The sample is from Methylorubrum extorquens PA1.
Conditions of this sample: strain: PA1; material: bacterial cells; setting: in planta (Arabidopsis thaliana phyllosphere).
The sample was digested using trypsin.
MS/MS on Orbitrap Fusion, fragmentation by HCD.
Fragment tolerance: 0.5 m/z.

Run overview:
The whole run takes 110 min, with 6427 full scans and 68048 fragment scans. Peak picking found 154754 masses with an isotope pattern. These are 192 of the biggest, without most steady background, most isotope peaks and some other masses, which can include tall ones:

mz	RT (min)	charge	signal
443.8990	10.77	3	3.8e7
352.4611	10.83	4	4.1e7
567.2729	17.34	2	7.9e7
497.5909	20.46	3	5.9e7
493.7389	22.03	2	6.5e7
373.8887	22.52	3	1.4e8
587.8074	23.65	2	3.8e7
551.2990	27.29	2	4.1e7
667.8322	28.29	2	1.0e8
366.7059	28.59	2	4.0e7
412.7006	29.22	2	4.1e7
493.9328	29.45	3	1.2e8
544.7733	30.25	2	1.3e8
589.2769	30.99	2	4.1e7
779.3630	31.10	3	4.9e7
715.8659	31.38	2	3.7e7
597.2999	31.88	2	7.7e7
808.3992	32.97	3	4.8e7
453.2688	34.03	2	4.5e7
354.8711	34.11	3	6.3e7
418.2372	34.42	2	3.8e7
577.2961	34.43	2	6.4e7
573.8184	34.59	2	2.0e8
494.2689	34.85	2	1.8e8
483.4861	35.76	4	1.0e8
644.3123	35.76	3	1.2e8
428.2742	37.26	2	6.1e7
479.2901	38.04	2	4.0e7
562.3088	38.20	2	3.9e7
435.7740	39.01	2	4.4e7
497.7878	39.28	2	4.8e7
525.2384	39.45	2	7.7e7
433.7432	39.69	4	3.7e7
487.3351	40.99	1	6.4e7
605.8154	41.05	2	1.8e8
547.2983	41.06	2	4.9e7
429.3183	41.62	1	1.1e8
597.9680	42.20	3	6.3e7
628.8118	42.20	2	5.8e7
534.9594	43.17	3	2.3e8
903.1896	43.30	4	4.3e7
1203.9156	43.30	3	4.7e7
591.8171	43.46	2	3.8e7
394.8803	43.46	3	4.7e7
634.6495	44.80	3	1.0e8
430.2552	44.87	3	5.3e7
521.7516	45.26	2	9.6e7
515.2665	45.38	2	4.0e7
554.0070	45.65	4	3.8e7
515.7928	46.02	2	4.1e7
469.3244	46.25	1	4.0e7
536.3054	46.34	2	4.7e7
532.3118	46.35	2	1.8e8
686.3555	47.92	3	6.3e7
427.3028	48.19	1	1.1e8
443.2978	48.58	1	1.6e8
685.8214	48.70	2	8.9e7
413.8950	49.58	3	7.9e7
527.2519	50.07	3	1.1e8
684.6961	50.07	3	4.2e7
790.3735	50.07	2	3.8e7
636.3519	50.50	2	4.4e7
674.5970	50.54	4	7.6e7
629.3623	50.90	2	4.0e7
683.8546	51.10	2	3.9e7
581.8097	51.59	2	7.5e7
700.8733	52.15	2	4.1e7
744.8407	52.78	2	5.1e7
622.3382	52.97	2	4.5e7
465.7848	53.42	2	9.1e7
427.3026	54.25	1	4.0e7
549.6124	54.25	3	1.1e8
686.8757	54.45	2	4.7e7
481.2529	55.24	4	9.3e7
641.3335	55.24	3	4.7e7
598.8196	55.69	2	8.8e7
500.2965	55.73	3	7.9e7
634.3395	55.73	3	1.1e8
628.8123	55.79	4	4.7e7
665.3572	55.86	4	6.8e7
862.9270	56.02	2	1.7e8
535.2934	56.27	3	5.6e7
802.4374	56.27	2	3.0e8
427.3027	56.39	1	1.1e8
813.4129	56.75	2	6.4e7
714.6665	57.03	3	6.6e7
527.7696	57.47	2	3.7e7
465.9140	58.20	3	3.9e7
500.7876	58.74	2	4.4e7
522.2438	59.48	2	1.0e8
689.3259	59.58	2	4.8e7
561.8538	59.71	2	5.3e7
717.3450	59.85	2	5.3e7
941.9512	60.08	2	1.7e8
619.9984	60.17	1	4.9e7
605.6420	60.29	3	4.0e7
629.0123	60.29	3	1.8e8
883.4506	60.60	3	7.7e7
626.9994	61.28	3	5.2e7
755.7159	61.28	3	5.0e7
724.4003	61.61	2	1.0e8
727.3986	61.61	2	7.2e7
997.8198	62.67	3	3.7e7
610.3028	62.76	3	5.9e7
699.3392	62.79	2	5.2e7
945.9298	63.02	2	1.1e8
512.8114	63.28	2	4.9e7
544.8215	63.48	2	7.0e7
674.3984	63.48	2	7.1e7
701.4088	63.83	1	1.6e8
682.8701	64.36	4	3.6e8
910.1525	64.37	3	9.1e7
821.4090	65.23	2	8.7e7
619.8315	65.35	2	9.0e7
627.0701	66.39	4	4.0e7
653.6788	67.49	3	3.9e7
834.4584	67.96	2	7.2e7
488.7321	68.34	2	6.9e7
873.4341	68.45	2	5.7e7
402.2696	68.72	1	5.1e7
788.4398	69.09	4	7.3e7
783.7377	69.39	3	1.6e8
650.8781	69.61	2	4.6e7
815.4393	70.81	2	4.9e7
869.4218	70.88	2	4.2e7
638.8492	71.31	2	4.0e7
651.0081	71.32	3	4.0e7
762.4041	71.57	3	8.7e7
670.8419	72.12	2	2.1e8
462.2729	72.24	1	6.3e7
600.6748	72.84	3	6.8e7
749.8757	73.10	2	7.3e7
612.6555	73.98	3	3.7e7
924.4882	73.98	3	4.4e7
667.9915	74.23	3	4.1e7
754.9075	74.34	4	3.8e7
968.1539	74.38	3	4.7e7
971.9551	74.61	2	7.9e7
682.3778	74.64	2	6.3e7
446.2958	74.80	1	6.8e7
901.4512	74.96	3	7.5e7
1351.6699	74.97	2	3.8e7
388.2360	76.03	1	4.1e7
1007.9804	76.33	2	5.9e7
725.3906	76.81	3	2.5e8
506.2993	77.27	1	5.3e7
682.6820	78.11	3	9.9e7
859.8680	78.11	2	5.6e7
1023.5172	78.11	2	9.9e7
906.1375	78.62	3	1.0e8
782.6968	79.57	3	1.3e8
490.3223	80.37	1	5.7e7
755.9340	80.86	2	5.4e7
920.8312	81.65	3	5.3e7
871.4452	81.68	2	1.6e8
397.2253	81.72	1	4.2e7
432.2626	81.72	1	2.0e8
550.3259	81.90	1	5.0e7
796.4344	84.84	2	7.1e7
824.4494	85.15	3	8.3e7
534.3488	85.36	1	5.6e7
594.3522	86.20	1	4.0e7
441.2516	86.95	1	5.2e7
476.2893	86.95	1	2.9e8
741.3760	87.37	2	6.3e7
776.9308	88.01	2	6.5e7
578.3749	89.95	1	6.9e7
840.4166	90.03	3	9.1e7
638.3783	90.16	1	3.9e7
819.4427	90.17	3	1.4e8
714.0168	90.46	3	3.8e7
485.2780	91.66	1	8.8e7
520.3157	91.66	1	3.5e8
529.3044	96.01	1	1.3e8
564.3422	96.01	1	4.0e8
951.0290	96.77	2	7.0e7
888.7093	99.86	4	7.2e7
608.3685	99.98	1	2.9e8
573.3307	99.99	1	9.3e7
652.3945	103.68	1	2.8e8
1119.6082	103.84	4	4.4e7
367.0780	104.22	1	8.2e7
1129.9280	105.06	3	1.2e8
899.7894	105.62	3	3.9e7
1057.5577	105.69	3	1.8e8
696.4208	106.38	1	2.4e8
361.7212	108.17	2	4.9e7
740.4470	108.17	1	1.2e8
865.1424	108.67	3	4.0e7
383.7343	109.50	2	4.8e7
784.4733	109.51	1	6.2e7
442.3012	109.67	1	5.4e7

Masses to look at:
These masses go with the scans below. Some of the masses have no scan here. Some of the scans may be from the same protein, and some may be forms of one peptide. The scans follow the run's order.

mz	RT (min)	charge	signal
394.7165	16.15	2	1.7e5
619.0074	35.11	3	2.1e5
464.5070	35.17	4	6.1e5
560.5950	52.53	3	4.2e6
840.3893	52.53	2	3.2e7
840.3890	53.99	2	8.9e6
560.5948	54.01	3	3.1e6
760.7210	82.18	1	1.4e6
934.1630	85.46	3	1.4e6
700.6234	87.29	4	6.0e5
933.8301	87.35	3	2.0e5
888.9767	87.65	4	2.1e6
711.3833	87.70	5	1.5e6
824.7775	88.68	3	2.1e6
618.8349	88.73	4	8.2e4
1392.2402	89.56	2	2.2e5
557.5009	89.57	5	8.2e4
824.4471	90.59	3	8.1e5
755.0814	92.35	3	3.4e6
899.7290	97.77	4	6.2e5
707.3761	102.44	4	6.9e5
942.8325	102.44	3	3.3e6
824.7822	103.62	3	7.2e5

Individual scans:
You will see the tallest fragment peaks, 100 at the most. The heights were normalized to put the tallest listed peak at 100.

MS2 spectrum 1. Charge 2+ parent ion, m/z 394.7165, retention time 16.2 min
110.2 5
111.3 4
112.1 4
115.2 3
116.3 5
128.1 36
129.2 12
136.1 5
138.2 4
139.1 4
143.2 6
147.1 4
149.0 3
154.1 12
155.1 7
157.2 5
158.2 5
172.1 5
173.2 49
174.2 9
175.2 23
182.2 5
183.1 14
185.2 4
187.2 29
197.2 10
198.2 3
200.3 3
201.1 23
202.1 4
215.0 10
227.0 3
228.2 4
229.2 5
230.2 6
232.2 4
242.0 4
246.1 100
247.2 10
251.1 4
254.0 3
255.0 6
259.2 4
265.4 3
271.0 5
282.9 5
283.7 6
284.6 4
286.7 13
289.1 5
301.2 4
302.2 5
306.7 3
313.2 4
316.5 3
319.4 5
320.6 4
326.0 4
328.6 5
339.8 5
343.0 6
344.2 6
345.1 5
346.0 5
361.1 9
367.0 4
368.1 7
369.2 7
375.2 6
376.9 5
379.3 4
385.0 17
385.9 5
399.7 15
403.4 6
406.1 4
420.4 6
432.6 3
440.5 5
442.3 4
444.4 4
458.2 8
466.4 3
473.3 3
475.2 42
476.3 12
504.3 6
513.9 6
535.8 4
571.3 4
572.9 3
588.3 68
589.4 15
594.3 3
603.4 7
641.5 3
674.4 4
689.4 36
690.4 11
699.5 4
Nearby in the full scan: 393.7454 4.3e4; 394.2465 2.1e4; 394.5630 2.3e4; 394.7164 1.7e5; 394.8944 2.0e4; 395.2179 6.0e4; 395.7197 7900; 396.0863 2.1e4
Ranked matches: {"VTINDAR": "secure"}
Identified fragments: a2 (173.2), y1 (175.2), b2-18 (183.1), b2 (201.1), y2-18 (228.2), y2 (246.1), y3-17 (344.2), y3 (361.1), y4-17 (458.2), y4 (475.2), y4 isotope (476.3), y5-17 (571.3), y5 (588.3), y5 isotope (589.4), y6 (689.4), y6 isotope (690.4)

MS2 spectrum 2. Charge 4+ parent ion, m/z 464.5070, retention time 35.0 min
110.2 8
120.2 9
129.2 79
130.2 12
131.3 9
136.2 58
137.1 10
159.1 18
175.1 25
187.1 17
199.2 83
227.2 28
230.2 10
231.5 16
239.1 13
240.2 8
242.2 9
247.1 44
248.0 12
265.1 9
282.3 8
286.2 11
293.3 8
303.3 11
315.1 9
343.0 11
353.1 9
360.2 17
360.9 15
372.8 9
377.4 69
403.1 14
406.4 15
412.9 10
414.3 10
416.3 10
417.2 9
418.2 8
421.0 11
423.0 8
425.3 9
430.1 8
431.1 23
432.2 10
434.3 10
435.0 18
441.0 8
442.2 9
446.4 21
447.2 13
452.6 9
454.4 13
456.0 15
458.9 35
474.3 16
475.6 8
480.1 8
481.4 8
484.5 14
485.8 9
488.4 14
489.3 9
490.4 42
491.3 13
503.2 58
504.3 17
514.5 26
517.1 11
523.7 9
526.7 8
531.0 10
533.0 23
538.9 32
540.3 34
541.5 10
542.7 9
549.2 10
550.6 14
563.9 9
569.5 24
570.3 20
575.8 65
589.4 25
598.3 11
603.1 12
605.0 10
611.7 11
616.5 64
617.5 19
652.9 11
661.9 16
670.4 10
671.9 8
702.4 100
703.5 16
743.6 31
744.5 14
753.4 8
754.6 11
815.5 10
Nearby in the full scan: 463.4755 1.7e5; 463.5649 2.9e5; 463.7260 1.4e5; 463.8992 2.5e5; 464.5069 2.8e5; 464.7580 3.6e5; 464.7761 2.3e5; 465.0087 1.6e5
Ranked matches: {"IQKYNYEATKLSIQR": "secure"}
Identified fragments: immonium Y (136.2), y1 (175.1), b2 (242.2), y2 (303.3), y3 (416.3), y8(2+) (458.9), y4 (503.2), y4 isotope (504.3), y13(3+) (538.9), y10(2+) (605.0), y5 (616.5), y5 isotope (617.5), y11(2+) (661.9), y12(2+) (743.6)

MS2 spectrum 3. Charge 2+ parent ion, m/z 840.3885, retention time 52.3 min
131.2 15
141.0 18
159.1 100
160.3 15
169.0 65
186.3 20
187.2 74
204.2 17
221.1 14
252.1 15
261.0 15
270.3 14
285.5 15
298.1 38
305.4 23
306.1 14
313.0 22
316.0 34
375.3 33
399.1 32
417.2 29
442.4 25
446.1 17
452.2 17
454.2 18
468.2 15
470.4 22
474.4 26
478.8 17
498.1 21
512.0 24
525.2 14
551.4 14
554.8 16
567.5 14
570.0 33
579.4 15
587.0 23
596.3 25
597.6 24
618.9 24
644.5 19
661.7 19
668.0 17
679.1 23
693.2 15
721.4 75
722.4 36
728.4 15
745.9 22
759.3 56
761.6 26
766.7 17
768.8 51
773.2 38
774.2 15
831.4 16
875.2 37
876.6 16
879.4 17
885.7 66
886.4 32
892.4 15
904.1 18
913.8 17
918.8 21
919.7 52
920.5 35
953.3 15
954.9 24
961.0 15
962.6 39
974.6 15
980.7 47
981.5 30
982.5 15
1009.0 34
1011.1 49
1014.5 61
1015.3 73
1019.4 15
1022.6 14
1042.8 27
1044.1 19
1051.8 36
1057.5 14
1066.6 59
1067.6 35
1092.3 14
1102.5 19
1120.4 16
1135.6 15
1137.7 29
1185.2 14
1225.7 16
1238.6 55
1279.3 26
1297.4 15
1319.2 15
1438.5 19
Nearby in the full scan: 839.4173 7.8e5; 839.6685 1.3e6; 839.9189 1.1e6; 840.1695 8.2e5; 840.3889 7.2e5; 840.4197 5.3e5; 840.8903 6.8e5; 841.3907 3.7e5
Ranked matches: {"GSPAETAFC(cam)N(deam)GLVNNK": "secure"}
Identified fragments: y2 (261.0), b4 (313.0), y3 (375.3), b5 (442.4), y4 (474.4), b6-18 (525.2), b7-18 (596.3), y6 (644.5), y7 (759.3), b8 (761.6), y14(2+) (768.8), prec-18(2+) (831.4), y8 (919.7), b10-17 (1019.4), y9 (1066.6), y9 isotope (1067.6), y10 (1137.7), y11 (1238.6)

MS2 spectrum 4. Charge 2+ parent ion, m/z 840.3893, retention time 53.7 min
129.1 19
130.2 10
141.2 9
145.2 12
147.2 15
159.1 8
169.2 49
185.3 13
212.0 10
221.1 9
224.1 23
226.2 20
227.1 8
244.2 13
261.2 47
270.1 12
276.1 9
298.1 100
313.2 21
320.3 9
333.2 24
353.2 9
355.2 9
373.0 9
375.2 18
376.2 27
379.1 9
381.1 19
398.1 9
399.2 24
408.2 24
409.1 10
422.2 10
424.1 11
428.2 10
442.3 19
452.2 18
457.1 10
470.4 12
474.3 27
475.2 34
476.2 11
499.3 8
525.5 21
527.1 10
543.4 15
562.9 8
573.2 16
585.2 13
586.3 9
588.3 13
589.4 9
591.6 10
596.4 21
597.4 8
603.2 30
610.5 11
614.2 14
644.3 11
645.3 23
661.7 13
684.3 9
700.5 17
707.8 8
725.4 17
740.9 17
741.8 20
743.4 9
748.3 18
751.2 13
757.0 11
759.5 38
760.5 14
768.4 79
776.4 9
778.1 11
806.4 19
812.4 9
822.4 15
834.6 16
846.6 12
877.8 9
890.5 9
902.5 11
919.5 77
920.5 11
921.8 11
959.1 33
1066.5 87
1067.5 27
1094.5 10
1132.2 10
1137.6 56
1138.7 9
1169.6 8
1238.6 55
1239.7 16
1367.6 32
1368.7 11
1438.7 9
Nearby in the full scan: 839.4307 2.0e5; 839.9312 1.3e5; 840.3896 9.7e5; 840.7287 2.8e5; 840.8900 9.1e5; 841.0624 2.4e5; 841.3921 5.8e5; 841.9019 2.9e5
The same precursor as scan 3. A modification may sit on another residue here, which would move the fragments between the two sites. The peaks in common include that scan's b5, y2, y7, y8, y9, y10, y11 and y14(2+).
Ranked matches: {"GSPAETAFC(cam)NGLVN(deam)NK": "probable"}
Identified fragments: y1-18 (129.1), b2 (145.2), y1 (147.2), b3-18 (224.1), y2-17 (244.2), y2 (261.2), b4 (313.2), y3 (376.2), b5-18 (424.1), b5 (442.3), y4 (475.2), y4 isotope (476.2), b6 (543.4), y5 (588.3), b7 (614.2), y6 (645.3), y12(2+) (684.3), b8-18 (743.4), y7 (759.5), y7 isotope (760.5), y14(2+) (768.4), y8 (919.5), y8 isotope (920.5), y9 (1066.5), y9 isotope (1067.5), y10 (1137.6), y10 isotope (1138.7), y11 (1238.6), y11 isotope (1239.7), y12 (1367.6), y12 isotope (1368.7), y13 (1438.7)

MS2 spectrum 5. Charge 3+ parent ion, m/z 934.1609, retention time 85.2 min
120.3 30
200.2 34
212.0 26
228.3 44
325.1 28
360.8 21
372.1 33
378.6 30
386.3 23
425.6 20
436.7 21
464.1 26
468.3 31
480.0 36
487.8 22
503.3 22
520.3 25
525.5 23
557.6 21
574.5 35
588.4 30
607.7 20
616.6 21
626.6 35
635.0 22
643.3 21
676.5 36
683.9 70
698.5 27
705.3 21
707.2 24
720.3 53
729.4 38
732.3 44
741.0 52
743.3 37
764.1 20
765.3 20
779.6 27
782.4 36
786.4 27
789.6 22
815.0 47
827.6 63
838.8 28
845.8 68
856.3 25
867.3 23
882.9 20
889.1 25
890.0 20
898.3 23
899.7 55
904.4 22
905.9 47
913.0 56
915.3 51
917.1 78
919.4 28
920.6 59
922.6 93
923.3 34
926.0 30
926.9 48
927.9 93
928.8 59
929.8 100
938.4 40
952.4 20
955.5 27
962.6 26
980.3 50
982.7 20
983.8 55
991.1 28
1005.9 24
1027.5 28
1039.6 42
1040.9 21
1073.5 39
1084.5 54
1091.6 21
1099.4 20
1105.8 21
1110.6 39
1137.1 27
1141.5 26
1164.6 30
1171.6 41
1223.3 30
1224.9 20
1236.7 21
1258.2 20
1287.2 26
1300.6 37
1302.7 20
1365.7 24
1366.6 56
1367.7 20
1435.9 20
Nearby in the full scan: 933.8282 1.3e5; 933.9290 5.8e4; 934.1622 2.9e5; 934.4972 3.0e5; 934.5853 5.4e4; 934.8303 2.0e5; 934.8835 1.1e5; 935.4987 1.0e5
Ranked matches: no reliable match

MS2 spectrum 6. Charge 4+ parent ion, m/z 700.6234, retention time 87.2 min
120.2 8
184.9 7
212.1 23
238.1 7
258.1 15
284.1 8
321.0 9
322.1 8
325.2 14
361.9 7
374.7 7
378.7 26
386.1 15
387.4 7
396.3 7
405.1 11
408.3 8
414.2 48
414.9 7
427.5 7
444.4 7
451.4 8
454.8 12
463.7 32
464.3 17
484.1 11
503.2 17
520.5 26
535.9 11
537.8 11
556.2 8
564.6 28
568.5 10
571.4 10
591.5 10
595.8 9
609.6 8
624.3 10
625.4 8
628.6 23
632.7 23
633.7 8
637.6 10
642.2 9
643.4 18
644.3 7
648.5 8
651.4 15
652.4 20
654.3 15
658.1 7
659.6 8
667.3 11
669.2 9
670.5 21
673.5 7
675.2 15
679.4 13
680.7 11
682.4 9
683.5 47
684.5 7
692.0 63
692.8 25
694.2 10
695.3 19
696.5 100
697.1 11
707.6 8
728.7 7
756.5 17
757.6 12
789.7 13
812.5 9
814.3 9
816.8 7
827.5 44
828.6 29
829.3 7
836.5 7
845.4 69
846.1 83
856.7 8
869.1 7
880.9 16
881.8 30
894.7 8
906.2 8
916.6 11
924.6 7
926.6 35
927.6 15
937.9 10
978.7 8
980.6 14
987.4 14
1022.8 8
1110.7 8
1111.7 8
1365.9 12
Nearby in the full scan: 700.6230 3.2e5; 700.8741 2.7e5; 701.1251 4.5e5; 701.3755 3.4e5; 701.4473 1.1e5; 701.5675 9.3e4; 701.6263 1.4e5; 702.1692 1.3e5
Ranked matches: {"HGFTSLLAVIAPNLPC(cam)KPNTLM(ox)FNK": "secure"}
Identified fragments: immonium F (120.2), b7(2+) (378.7), y3 (408.3), b8(2+) (414.2), b9(2+) (463.7), b10(2+) (520.5), b6 (643.4), b6 isotope (644.3), y5-17 (651.4), y18(3+) (682.4), y11(2+) (683.5), prec-18(4+) (696.5), b7 (756.5), b8 (827.5), b8 isotope (828.6), y14-18(2+) (836.5), y14(2+) (845.4), y15(2+) (880.9), b9 (926.6), b9 isotope (927.6), y16(2+) (937.9), y8 (980.6), y17(2+) (987.4), y18(2+) (1022.8), b11 (1110.7), y11 (1365.9)

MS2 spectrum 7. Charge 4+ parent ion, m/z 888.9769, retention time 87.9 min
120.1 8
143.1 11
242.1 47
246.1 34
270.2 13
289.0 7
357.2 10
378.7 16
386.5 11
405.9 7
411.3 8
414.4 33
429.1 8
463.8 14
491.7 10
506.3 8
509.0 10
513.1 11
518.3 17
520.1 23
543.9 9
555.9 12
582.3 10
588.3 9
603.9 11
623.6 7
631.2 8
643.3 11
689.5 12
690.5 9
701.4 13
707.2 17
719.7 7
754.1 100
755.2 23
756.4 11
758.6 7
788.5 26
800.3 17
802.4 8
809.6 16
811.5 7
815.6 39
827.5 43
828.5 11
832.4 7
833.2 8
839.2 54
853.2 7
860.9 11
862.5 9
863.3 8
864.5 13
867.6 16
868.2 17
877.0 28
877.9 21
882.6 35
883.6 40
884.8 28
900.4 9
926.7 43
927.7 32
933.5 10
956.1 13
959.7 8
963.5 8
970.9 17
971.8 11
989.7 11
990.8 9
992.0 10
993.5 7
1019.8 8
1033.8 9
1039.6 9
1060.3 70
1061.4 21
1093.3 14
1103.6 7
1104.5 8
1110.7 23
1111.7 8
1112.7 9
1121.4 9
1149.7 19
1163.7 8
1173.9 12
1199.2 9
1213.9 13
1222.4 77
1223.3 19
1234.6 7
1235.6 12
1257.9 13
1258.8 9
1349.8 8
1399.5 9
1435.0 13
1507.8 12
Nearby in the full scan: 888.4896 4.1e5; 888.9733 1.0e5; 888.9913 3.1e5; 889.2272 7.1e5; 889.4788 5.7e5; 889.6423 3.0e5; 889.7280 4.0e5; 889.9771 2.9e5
Relative to scan 1, this peptide measures about 2764.46 Da heavier. Shared peaks include scan 1's y2, y5 and y6.
Ranked matches: {"HGFTSLLAVIAPNLPC(cam)KPNTLMFNKVTINDAR": "probable"}
Identified fragments: immonium F (120.1), y2 (246.1), b7(2+) (378.7), b8(2+) (414.4), b9(2+) (463.8), b11(2+) (555.9), y5 (588.3), b6 (643.3), y6 (689.5), y7 (788.5), y21(3+) (815.6), b8 (827.5), b8 isotope (828.5), y22(3+) (839.2), y15(2+) (867.6), b9 (926.7), b9 isotope (927.7), y25(3+) (933.5), b10 (1039.6), y18(2+) (1060.3), b30(3+) (1103.6), b11 (1110.7), b11 isotope (1111.7), y20(2+) (1173.9), y21(2+) (1222.4), y22(2+) (1257.9), y25(2+) (1399.5), b14 (1435.0)

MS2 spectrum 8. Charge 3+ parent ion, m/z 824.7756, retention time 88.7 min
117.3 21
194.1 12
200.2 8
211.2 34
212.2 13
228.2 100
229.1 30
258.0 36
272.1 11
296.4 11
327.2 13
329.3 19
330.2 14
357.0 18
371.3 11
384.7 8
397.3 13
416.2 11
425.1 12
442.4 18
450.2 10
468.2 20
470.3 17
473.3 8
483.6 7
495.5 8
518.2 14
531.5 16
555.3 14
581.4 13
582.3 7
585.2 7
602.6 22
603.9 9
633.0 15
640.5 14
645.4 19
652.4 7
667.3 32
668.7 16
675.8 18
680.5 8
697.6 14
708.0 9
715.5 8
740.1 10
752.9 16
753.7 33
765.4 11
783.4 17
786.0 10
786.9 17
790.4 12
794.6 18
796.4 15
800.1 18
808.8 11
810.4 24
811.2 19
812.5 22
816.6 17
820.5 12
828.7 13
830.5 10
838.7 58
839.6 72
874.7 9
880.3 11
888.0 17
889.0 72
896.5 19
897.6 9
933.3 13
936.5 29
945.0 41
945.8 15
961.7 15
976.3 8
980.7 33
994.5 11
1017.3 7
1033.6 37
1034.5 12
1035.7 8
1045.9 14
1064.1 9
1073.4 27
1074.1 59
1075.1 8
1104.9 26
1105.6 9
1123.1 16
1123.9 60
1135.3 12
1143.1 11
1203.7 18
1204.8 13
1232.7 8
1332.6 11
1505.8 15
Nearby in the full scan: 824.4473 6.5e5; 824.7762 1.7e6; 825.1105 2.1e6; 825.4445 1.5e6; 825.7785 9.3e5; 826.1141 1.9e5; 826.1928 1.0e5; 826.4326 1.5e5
Ranked matches: {"VQVGEALVGDGN(deam)EVAHIDLIIGPR": "probable"}
Identified fragments: a2 (200.2), b2-17 (211.2), b2 (228.2), y2 (272.1), b3 (327.2), y3 (329.3), y4 (442.4), y13(3+) (483.6), b5-18 (495.5), y5 (555.3), y11(2+) (602.6), y12(2+) (667.3), y6 (668.7), b7-17 (680.5), b7 (697.6), y14(2+) (752.9), y7-18 (765.4), y7 (783.4), b8 (796.4), y15(2+) (810.4), y16(2+) (838.7), y8 (896.5), y8 isotope (897.6), y18(2+) (945.0), y19(2+) (980.7), y9 (1033.6), y9 isotope (1034.5), y22(2+) (1123.1), y11 (1203.7), y11 isotope (1204.8), y12 (1332.6)

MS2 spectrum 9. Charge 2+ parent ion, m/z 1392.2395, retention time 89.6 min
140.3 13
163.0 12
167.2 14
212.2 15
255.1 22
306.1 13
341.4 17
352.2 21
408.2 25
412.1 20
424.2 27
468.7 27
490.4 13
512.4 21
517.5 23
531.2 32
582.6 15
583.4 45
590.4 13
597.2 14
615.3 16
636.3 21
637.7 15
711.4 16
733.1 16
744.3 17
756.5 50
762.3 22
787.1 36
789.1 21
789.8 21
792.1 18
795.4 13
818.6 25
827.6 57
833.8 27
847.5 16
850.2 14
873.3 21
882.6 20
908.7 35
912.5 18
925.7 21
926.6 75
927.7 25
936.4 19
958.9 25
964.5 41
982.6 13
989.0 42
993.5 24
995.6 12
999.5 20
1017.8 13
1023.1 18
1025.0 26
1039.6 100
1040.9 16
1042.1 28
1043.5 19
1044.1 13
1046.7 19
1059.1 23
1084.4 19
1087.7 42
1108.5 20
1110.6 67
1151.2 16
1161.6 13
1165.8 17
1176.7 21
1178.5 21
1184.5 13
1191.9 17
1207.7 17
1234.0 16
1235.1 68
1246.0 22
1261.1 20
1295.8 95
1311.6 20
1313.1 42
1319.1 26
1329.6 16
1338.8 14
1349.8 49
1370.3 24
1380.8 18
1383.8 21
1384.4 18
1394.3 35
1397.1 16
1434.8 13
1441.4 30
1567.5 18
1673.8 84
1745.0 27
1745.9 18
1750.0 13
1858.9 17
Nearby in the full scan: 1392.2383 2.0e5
Against scan 6, the neutral mass is about 16.00 Da lighter. Recurring here: scan 6's b7, b8, b9, b11 and y3. Moved by the same mass, divided by the ion's charge: scan 6's y8 to 964.5, y11 to 1349.8, y15(2+) to 873.3.
Ranked matches: {"HGFTSLLAVIAPNLPC(cam)KPNTLMFNK": "probable"}
Identified fragments: a2 (167.2), y3 (408.2), a6 (615.3), b7 (756.5), y13(2+) (789.1), b8 (827.6), y15(2+) (873.3), b9 (926.6), b9 isotope (927.7), y8 (964.5), b10 (1039.6), b11 (1110.6), b12 (1207.7), y11 (1349.8), b14 (1434.8), y14 (1673.8), y15 (1745.0), y15 isotope (1745.9)

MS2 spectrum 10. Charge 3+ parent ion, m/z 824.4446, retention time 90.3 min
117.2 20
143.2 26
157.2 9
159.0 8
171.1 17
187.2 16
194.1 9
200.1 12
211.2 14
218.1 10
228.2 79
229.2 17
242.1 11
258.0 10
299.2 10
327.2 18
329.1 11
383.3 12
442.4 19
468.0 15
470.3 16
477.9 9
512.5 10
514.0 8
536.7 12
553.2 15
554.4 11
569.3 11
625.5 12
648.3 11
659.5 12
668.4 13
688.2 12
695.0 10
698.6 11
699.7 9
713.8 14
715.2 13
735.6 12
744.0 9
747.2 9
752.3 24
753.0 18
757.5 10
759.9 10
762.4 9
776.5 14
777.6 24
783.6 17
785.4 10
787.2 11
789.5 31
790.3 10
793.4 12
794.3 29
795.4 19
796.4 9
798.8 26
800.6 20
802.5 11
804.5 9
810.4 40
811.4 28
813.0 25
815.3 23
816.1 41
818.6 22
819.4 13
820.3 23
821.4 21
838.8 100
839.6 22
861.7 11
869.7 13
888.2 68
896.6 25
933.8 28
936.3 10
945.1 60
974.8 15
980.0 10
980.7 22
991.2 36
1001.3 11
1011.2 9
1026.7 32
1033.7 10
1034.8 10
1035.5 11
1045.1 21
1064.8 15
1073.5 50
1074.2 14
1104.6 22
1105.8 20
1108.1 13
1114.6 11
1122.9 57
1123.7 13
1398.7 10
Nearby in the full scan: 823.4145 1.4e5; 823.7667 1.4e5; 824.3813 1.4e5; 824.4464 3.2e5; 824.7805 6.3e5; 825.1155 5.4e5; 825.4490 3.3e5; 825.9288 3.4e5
Against scan 8, this peptide measures about 0.99 Da lighter. Shared peaks include scan 8's y4, y6, y7, y8, y9, y15(2+), y16(2+) and y22(2+).
Ranked matches: {"VQVGEALVGDGNEVAHIDLIIGPR": "secure"}
Identified fragments: y1-18 (157.2), a2 (200.1), b2-17 (211.2), b2 (228.2), a3 (299.2), b3 (327.2), y3 (329.1), y4 (442.4), y6 (668.4), y7 (783.6), y15(2+) (810.4), y16(2+) (838.8), y17(2+) (888.2), y8 (896.6), y19(2+) (980.0), y9 (1033.7), y21(2+) (1073.5), y10 (1104.6), y22(2+) (1122.9)

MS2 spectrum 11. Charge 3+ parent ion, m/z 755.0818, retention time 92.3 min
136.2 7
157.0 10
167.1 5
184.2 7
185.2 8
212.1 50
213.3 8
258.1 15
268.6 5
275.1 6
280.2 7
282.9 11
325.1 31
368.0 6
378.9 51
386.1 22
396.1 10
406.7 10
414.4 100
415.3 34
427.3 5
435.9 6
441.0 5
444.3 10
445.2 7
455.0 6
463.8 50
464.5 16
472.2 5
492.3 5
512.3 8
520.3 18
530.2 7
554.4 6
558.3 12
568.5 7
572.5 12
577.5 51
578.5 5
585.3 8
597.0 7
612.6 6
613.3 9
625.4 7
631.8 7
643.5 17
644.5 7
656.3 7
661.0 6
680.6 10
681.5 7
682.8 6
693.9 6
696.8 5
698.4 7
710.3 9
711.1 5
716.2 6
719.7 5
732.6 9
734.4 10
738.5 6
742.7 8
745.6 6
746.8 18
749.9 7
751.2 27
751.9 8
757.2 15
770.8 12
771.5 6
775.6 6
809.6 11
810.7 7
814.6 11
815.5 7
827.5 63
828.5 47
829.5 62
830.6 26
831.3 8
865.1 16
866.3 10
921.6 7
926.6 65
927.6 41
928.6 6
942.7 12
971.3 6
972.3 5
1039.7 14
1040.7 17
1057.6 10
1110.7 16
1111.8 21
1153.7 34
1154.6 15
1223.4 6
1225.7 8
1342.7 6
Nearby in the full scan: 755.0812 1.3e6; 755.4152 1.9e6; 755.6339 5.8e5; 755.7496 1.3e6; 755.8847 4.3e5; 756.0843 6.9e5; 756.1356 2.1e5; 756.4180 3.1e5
Compared with scan 9, this peptide measures about 520.24 Da lighter. Shared peaks include that scan's b8, b9, b10 and b11. Moved by the same mass: that scan's y8 to 444.3 (y4 here), y11 to 829.5 (y7 here), y14 to 1153.7 (y10 here).
Ranked matches: {"HGFTSLLAVIAPNLPC(cam)KPNTL": "secure"}
Identified fragments: a2 (167.1), b7(2+) (378.9), b8(2+) (414.4), y4-17 (427.3), y4 (444.3), b9(2+) (463.8), b5-18 (512.3), b10(2+) (520.3), b5 (530.2), y5-18 (554.4), y5 (572.5), y10(2+) (577.5), b6-18 (625.4), b6 (643.5), b6 isotope (644.5), y6 (732.6), b7-18 (738.5), b8-18 (809.6), b8-18 isotope (810.7), b8 (827.5), y7 (829.5), y7 isotope (830.6), b9 (926.6), b9 isotope (927.6), b10 (1039.7), b20-18(2+) (1057.6), b11 (1110.7), y10 (1153.7), y10 isotope (1154.6)

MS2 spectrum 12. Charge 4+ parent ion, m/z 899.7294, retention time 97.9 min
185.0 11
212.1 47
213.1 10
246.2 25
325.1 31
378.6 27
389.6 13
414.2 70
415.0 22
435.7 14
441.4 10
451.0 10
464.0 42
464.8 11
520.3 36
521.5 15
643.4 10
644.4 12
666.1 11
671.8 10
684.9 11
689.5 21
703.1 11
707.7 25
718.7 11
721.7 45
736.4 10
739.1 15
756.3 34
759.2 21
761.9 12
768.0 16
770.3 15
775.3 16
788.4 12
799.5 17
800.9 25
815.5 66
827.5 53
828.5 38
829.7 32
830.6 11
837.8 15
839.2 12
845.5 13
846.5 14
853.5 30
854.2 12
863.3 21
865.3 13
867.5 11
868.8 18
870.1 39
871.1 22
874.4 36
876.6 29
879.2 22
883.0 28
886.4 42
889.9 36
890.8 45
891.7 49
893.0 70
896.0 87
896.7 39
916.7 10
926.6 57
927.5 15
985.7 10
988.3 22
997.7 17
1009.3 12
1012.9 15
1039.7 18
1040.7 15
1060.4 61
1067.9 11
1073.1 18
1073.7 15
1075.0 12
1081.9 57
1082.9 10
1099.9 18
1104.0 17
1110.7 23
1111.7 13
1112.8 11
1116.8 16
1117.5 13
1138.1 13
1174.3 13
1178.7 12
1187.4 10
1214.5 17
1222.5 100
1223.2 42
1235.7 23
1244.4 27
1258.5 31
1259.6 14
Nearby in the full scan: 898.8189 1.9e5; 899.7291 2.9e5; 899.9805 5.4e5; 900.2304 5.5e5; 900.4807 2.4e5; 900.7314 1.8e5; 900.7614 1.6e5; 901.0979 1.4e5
Ranked matches: {"HGFTSLLAVIAPNLPC(cam)K(carb)PNTLMFNKVTINDAR": "outside chance", "HGFTSLLAVIAPNLPC(cam)KPNTLMFNK(carb)VTINDAR": "outside chance"}
These differ only in where the modification sits.
Identified fragments for the first candidate: y2 (246.2), b8(2+) (414.2), b9(2+) (464.0), b10(2+) (520.3), b6 (643.4), y6 (689.5), y18(3+) (721.7), b7 (756.3), y7 (788.4), b8 (827.5), b16(2+) (846.5), y8 (916.7), b9 (926.6), b9 isotope (927.5), b10 (1039.7), b10 isotope (1040.7), y18(2+) (1081.9), b11 (1110.7), b11 isotope (1111.7), y19(2+) (1138.1)

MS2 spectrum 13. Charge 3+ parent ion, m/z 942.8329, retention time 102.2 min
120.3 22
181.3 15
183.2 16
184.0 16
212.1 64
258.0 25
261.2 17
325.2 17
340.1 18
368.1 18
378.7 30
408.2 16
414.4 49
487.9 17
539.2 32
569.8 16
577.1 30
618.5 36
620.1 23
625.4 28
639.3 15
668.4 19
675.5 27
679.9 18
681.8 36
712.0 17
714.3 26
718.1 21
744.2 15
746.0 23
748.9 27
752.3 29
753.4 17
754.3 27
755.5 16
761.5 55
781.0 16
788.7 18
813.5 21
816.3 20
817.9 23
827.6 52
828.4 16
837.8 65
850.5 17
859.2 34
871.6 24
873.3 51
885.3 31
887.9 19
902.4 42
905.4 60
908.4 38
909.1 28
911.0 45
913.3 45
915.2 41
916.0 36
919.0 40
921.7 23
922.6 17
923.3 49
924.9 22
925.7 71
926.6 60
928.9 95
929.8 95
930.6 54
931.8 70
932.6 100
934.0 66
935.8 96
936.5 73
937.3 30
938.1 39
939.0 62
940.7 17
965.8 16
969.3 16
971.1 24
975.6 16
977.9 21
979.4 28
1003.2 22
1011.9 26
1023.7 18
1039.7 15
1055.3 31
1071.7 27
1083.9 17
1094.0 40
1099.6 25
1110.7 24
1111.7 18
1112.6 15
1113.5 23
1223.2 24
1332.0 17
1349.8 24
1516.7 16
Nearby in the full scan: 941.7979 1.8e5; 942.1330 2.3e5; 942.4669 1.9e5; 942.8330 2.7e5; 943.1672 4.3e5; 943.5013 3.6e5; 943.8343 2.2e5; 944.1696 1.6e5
Ranked matches: {"HGFTSLLAVIAPNLPC(cam)K(carb)PNTLMFNK": "uncertain"}
Identified fragments: immonium F (120.3), y2 (261.2), b7(2+) (378.7), y3 (408.2), b8(2+) (414.4), y4 (539.2), b6-18 (625.4), b14(2+) (718.1), b8 (827.6), b8 isotope (828.4), y14(2+) (859.2), b17(2+) (931.8), b10 (1039.7), b11 (1110.7), b11 isotope (1111.7)

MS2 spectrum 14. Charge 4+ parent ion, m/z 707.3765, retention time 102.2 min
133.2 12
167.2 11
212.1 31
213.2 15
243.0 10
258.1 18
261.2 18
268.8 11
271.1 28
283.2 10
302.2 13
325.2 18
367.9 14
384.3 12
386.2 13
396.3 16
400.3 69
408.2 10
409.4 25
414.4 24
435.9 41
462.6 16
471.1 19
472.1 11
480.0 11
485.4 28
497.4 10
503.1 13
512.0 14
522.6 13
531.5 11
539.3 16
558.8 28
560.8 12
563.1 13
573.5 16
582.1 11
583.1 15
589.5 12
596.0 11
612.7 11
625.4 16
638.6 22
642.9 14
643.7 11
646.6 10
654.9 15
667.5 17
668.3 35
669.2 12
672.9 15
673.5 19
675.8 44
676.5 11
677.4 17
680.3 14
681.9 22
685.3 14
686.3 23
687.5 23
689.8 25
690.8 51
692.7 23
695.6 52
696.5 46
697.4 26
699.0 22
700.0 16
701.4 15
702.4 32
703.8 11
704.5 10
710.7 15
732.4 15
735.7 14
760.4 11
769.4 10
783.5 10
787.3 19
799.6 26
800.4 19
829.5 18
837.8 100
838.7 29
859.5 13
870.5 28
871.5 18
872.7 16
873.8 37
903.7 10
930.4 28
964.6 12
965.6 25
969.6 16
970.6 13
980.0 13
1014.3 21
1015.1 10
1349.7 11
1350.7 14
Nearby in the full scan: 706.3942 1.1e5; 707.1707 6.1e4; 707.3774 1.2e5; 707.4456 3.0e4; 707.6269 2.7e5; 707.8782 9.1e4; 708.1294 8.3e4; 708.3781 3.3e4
Relative to scan 9, the neutral mass is about 43.01 Da heavier. Recurring here: scan 9's y3, y8 and y11. Moved by the same mass: scan 9's b7 to 799.6, b8 to 870.5, b9 to 969.6.
Ranked matches: {"(carb)-HGFTSLLAVIAPNLPC(cam)KPNTLMFNK": "favoured"}
Identified fragments: y2 (261.2), b7(2+) (400.3), y3 (408.2), b8(2+) (435.9), b9(2+) (485.4), y4 (539.3), b6-18 (668.3), b6-18 isotope (669.2), y11(2+) (675.8), b6 (686.3), b7 (799.6), y14(2+) (837.8), b8 (870.5), b8 isotope (871.5), y8 (964.6), b9 (969.6), b9 isotope (970.6), y11 (1349.7)

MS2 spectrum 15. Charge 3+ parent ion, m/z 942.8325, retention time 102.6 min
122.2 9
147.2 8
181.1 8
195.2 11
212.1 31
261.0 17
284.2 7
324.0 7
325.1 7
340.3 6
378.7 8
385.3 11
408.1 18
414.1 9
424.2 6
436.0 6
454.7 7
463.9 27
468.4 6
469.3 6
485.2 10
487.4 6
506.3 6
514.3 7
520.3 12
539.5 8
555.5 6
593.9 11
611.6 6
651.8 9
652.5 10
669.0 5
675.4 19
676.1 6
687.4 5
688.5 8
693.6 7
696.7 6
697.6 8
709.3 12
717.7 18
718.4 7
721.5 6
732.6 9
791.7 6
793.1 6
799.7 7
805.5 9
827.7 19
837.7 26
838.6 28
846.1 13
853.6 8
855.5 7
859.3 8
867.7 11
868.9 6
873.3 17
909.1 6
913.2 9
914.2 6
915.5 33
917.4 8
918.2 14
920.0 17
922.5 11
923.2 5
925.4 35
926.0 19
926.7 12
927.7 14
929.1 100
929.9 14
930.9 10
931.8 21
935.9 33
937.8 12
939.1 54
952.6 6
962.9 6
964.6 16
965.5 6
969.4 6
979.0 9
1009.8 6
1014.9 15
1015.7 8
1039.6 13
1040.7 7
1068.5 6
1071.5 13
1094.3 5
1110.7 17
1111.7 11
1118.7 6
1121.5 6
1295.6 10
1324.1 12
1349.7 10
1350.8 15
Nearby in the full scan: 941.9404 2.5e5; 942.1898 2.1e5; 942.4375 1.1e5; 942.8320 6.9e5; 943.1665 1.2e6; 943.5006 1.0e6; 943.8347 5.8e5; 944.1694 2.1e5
Ranked matches: {"(carb)-HGFTSLLAVIAPNLPC(cam)KPNTLMFNK": "uncertain", "HGFTSLLAVIAPNLPC(cam)K(carb)PNTLMFNK": "outside chance"}
These differ only in where the modification sits.
Identified fragments for the first candidate: y1 (147.2), b1 (181.1), y2 (261.0), y3 (408.1), b9(2+) (485.2), y11(2+) (675.4), y14(2+) (837.7), y15(2+) (873.3), y16(2+) (929.1), y8 (964.6), y8 isotope (965.5), b9 (969.4), y17(2+) (979.0), y18(2+) (1014.9), y19(2+) (1071.5), y23(2+) (1295.6), y24(2+) (1324.1), y11 (1349.7)

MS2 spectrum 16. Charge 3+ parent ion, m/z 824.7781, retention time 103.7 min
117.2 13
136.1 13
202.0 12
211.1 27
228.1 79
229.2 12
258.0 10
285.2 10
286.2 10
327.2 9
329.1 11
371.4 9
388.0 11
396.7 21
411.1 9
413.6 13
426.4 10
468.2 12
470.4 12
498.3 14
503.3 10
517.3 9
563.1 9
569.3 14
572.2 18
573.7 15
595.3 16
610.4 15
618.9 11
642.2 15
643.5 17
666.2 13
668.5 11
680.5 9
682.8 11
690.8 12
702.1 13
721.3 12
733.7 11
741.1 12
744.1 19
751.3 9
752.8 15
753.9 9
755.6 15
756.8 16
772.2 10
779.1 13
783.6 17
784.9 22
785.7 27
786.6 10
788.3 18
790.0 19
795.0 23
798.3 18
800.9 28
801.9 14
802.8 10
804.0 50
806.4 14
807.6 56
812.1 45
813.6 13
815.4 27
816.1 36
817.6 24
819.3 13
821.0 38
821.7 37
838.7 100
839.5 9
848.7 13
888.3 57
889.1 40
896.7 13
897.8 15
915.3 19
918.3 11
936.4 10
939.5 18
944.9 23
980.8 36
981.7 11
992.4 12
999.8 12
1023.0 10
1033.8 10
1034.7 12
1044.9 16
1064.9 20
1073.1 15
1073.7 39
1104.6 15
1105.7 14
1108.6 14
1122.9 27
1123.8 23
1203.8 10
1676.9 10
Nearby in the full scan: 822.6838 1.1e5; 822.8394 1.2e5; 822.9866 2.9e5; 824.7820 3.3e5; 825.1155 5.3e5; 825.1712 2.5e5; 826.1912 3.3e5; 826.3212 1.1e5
The same precursor as scan 8, but 15 min later. Shared peaks include scan 8's y7, y8, y9, y11, y14(2+), y16(2+), y18(2+) and y19(2+).
Ranked matches: {"VQVGEALVGDGN(deam)EVAHIDLIIGPR": "probable"}
Identified fragments: b2-17 (211.1), b2 (228.1), b3 (327.2), y3 (329.1), y9(2+) (517.3), y6 (668.5), y14(2+) (752.8), y7 (783.6), y16(2+) (838.7), y17(2+) (888.3), y8 (896.7), y18(2+) (944.9), y19(2+) (980.8), y9 (1033.8), y21(2+) (1073.7), y10 (1104.6), y11 (1203.8), y16 (1676.9)

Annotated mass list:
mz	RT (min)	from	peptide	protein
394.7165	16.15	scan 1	VTINDAR	5,6,7,8-tetrahydromethanopterin hydro-lyase (B7KXE2)
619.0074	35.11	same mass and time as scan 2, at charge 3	IQKYNYEATKLSIQR	5,6,7,8-tetrahydromethanopterin hydro-lyase (B7KXE2)
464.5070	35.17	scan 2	IQKYNYEATKLSIQR	5,6,7,8-tetrahydromethanopterin hydro-lyase (B7KXE2)
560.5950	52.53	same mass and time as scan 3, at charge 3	GSPAETAFC(cam)N(deam)GLVNNK	5,6,7,8-tetrahydromethanopterin hydro-lyase (B7KXE2)
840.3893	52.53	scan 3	GSPAETAFC(cam)N(deam)GLVNNK	5,6,7,8-tetrahydromethanopterin hydro-lyase (B7KXE2)
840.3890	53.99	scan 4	GSPAETAFC(cam)NGLVN(deam)NK	5,6,7,8-tetrahydromethanopterin hydro-lyase (B7KXE2)
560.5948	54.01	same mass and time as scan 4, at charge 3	GSPAETAFC(cam)NGLVN(deam)NK	5,6,7,8-tetrahydromethanopterin hydro-lyase (B7KXE2)
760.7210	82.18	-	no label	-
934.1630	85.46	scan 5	no label	-
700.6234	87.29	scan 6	HGFTSLLAVIAPNLPC(cam)KPNTLM(ox)FNK	5,6,7,8-tetrahydromethanopterin hydro-lyase (B7KXE2)
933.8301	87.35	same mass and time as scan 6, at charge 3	HGFTSLLAVIAPNLPC(cam)KPNTLM(ox)FNK	5,6,7,8-tetrahydromethanopterin hydro-lyase (B7KXE2)
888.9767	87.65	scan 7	HGFTSLLAVIAPNLPC(cam)KPNTLMFNKVTINDAR	5,6,7,8-tetrahydromethanopterin hydro-lyase (B7KXE2)
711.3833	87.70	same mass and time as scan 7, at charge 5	HGFTSLLAVIAPNLPC(cam)KPNTLMFNKVTINDAR	5,6,7,8-tetrahydromethanopterin hydro-lyase (B7KXE2)
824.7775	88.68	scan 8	VQVGEALVGDGN(deam)EVAHIDLIIGPR	5,6,7,8-tetrahydromethanopterin hydro-lyase (B7KXE2)
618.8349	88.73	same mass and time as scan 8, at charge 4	VQVGEALVGDGN(deam)EVAHIDLIIGPR	5,6,7,8-tetrahydromethanopterin hydro-lyase (B7KXE2)
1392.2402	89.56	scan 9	HGFTSLLAVIAPNLPC(cam)KPNTLMFNK	5,6,7,8-tetrahydromethanopterin hydro-lyase (B7KXE2)
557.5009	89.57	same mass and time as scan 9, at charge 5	HGFTSLLAVIAPNLPC(cam)KPNTLMFNK	5,6,7,8-tetrahydromethanopterin hydro-lyase (B7KXE2)
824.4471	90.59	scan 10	VQVGEALVGDGNEVAHIDLIIGPR	5,6,7,8-tetrahydromethanopterin hydro-lyase (B7KXE2)
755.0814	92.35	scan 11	HGFTSLLAVIAPNLPC(cam)KPNTL	5,6,7,8-tetrahydromethanopterin hydro-lyase (B7KXE2)
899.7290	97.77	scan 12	HGFTSLLAVIAPNLPC(cam)K(carb)PNTLMFNKVTINDAR (only a guess)	5,6,7,8-tetrahydromethanopterin hydro-lyase (B7KXE2), if the peptide is right
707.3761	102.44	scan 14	(carb)-HGFTSLLAVIAPNLPC(cam)KPNTLMFNK (uncertain)	5,6,7,8-tetrahydromethanopterin hydro-lyase (B7KXE2), if the peptide is right
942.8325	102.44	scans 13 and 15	(carb)-HGFTSLLAVIAPNLPC(cam)KPNTLMFNK (only a guess)	5,6,7,8-tetrahydromethanopterin hydro-lyase (B7KXE2), if the peptide is right
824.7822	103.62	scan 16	VQVGEALVGDGN(deam)EVAHIDLIIGPR	5,6,7,8-tetrahydromethanopterin hydro-lyase (B7KXE2)

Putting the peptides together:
- Scans 1, 2, 3, 4, 6, 7, 8, 9, 10, 11 and 16: 7 peptides of 5,6,7,8-tetrahydromethanopterin hydro-lyase (Mchl_2169, B7KXE2, Methylorubrum extorquens). These scans cover residues 7-78 and 130-144 of its 170 residues. Scans 12, 13, 14 and 15 may belong here too.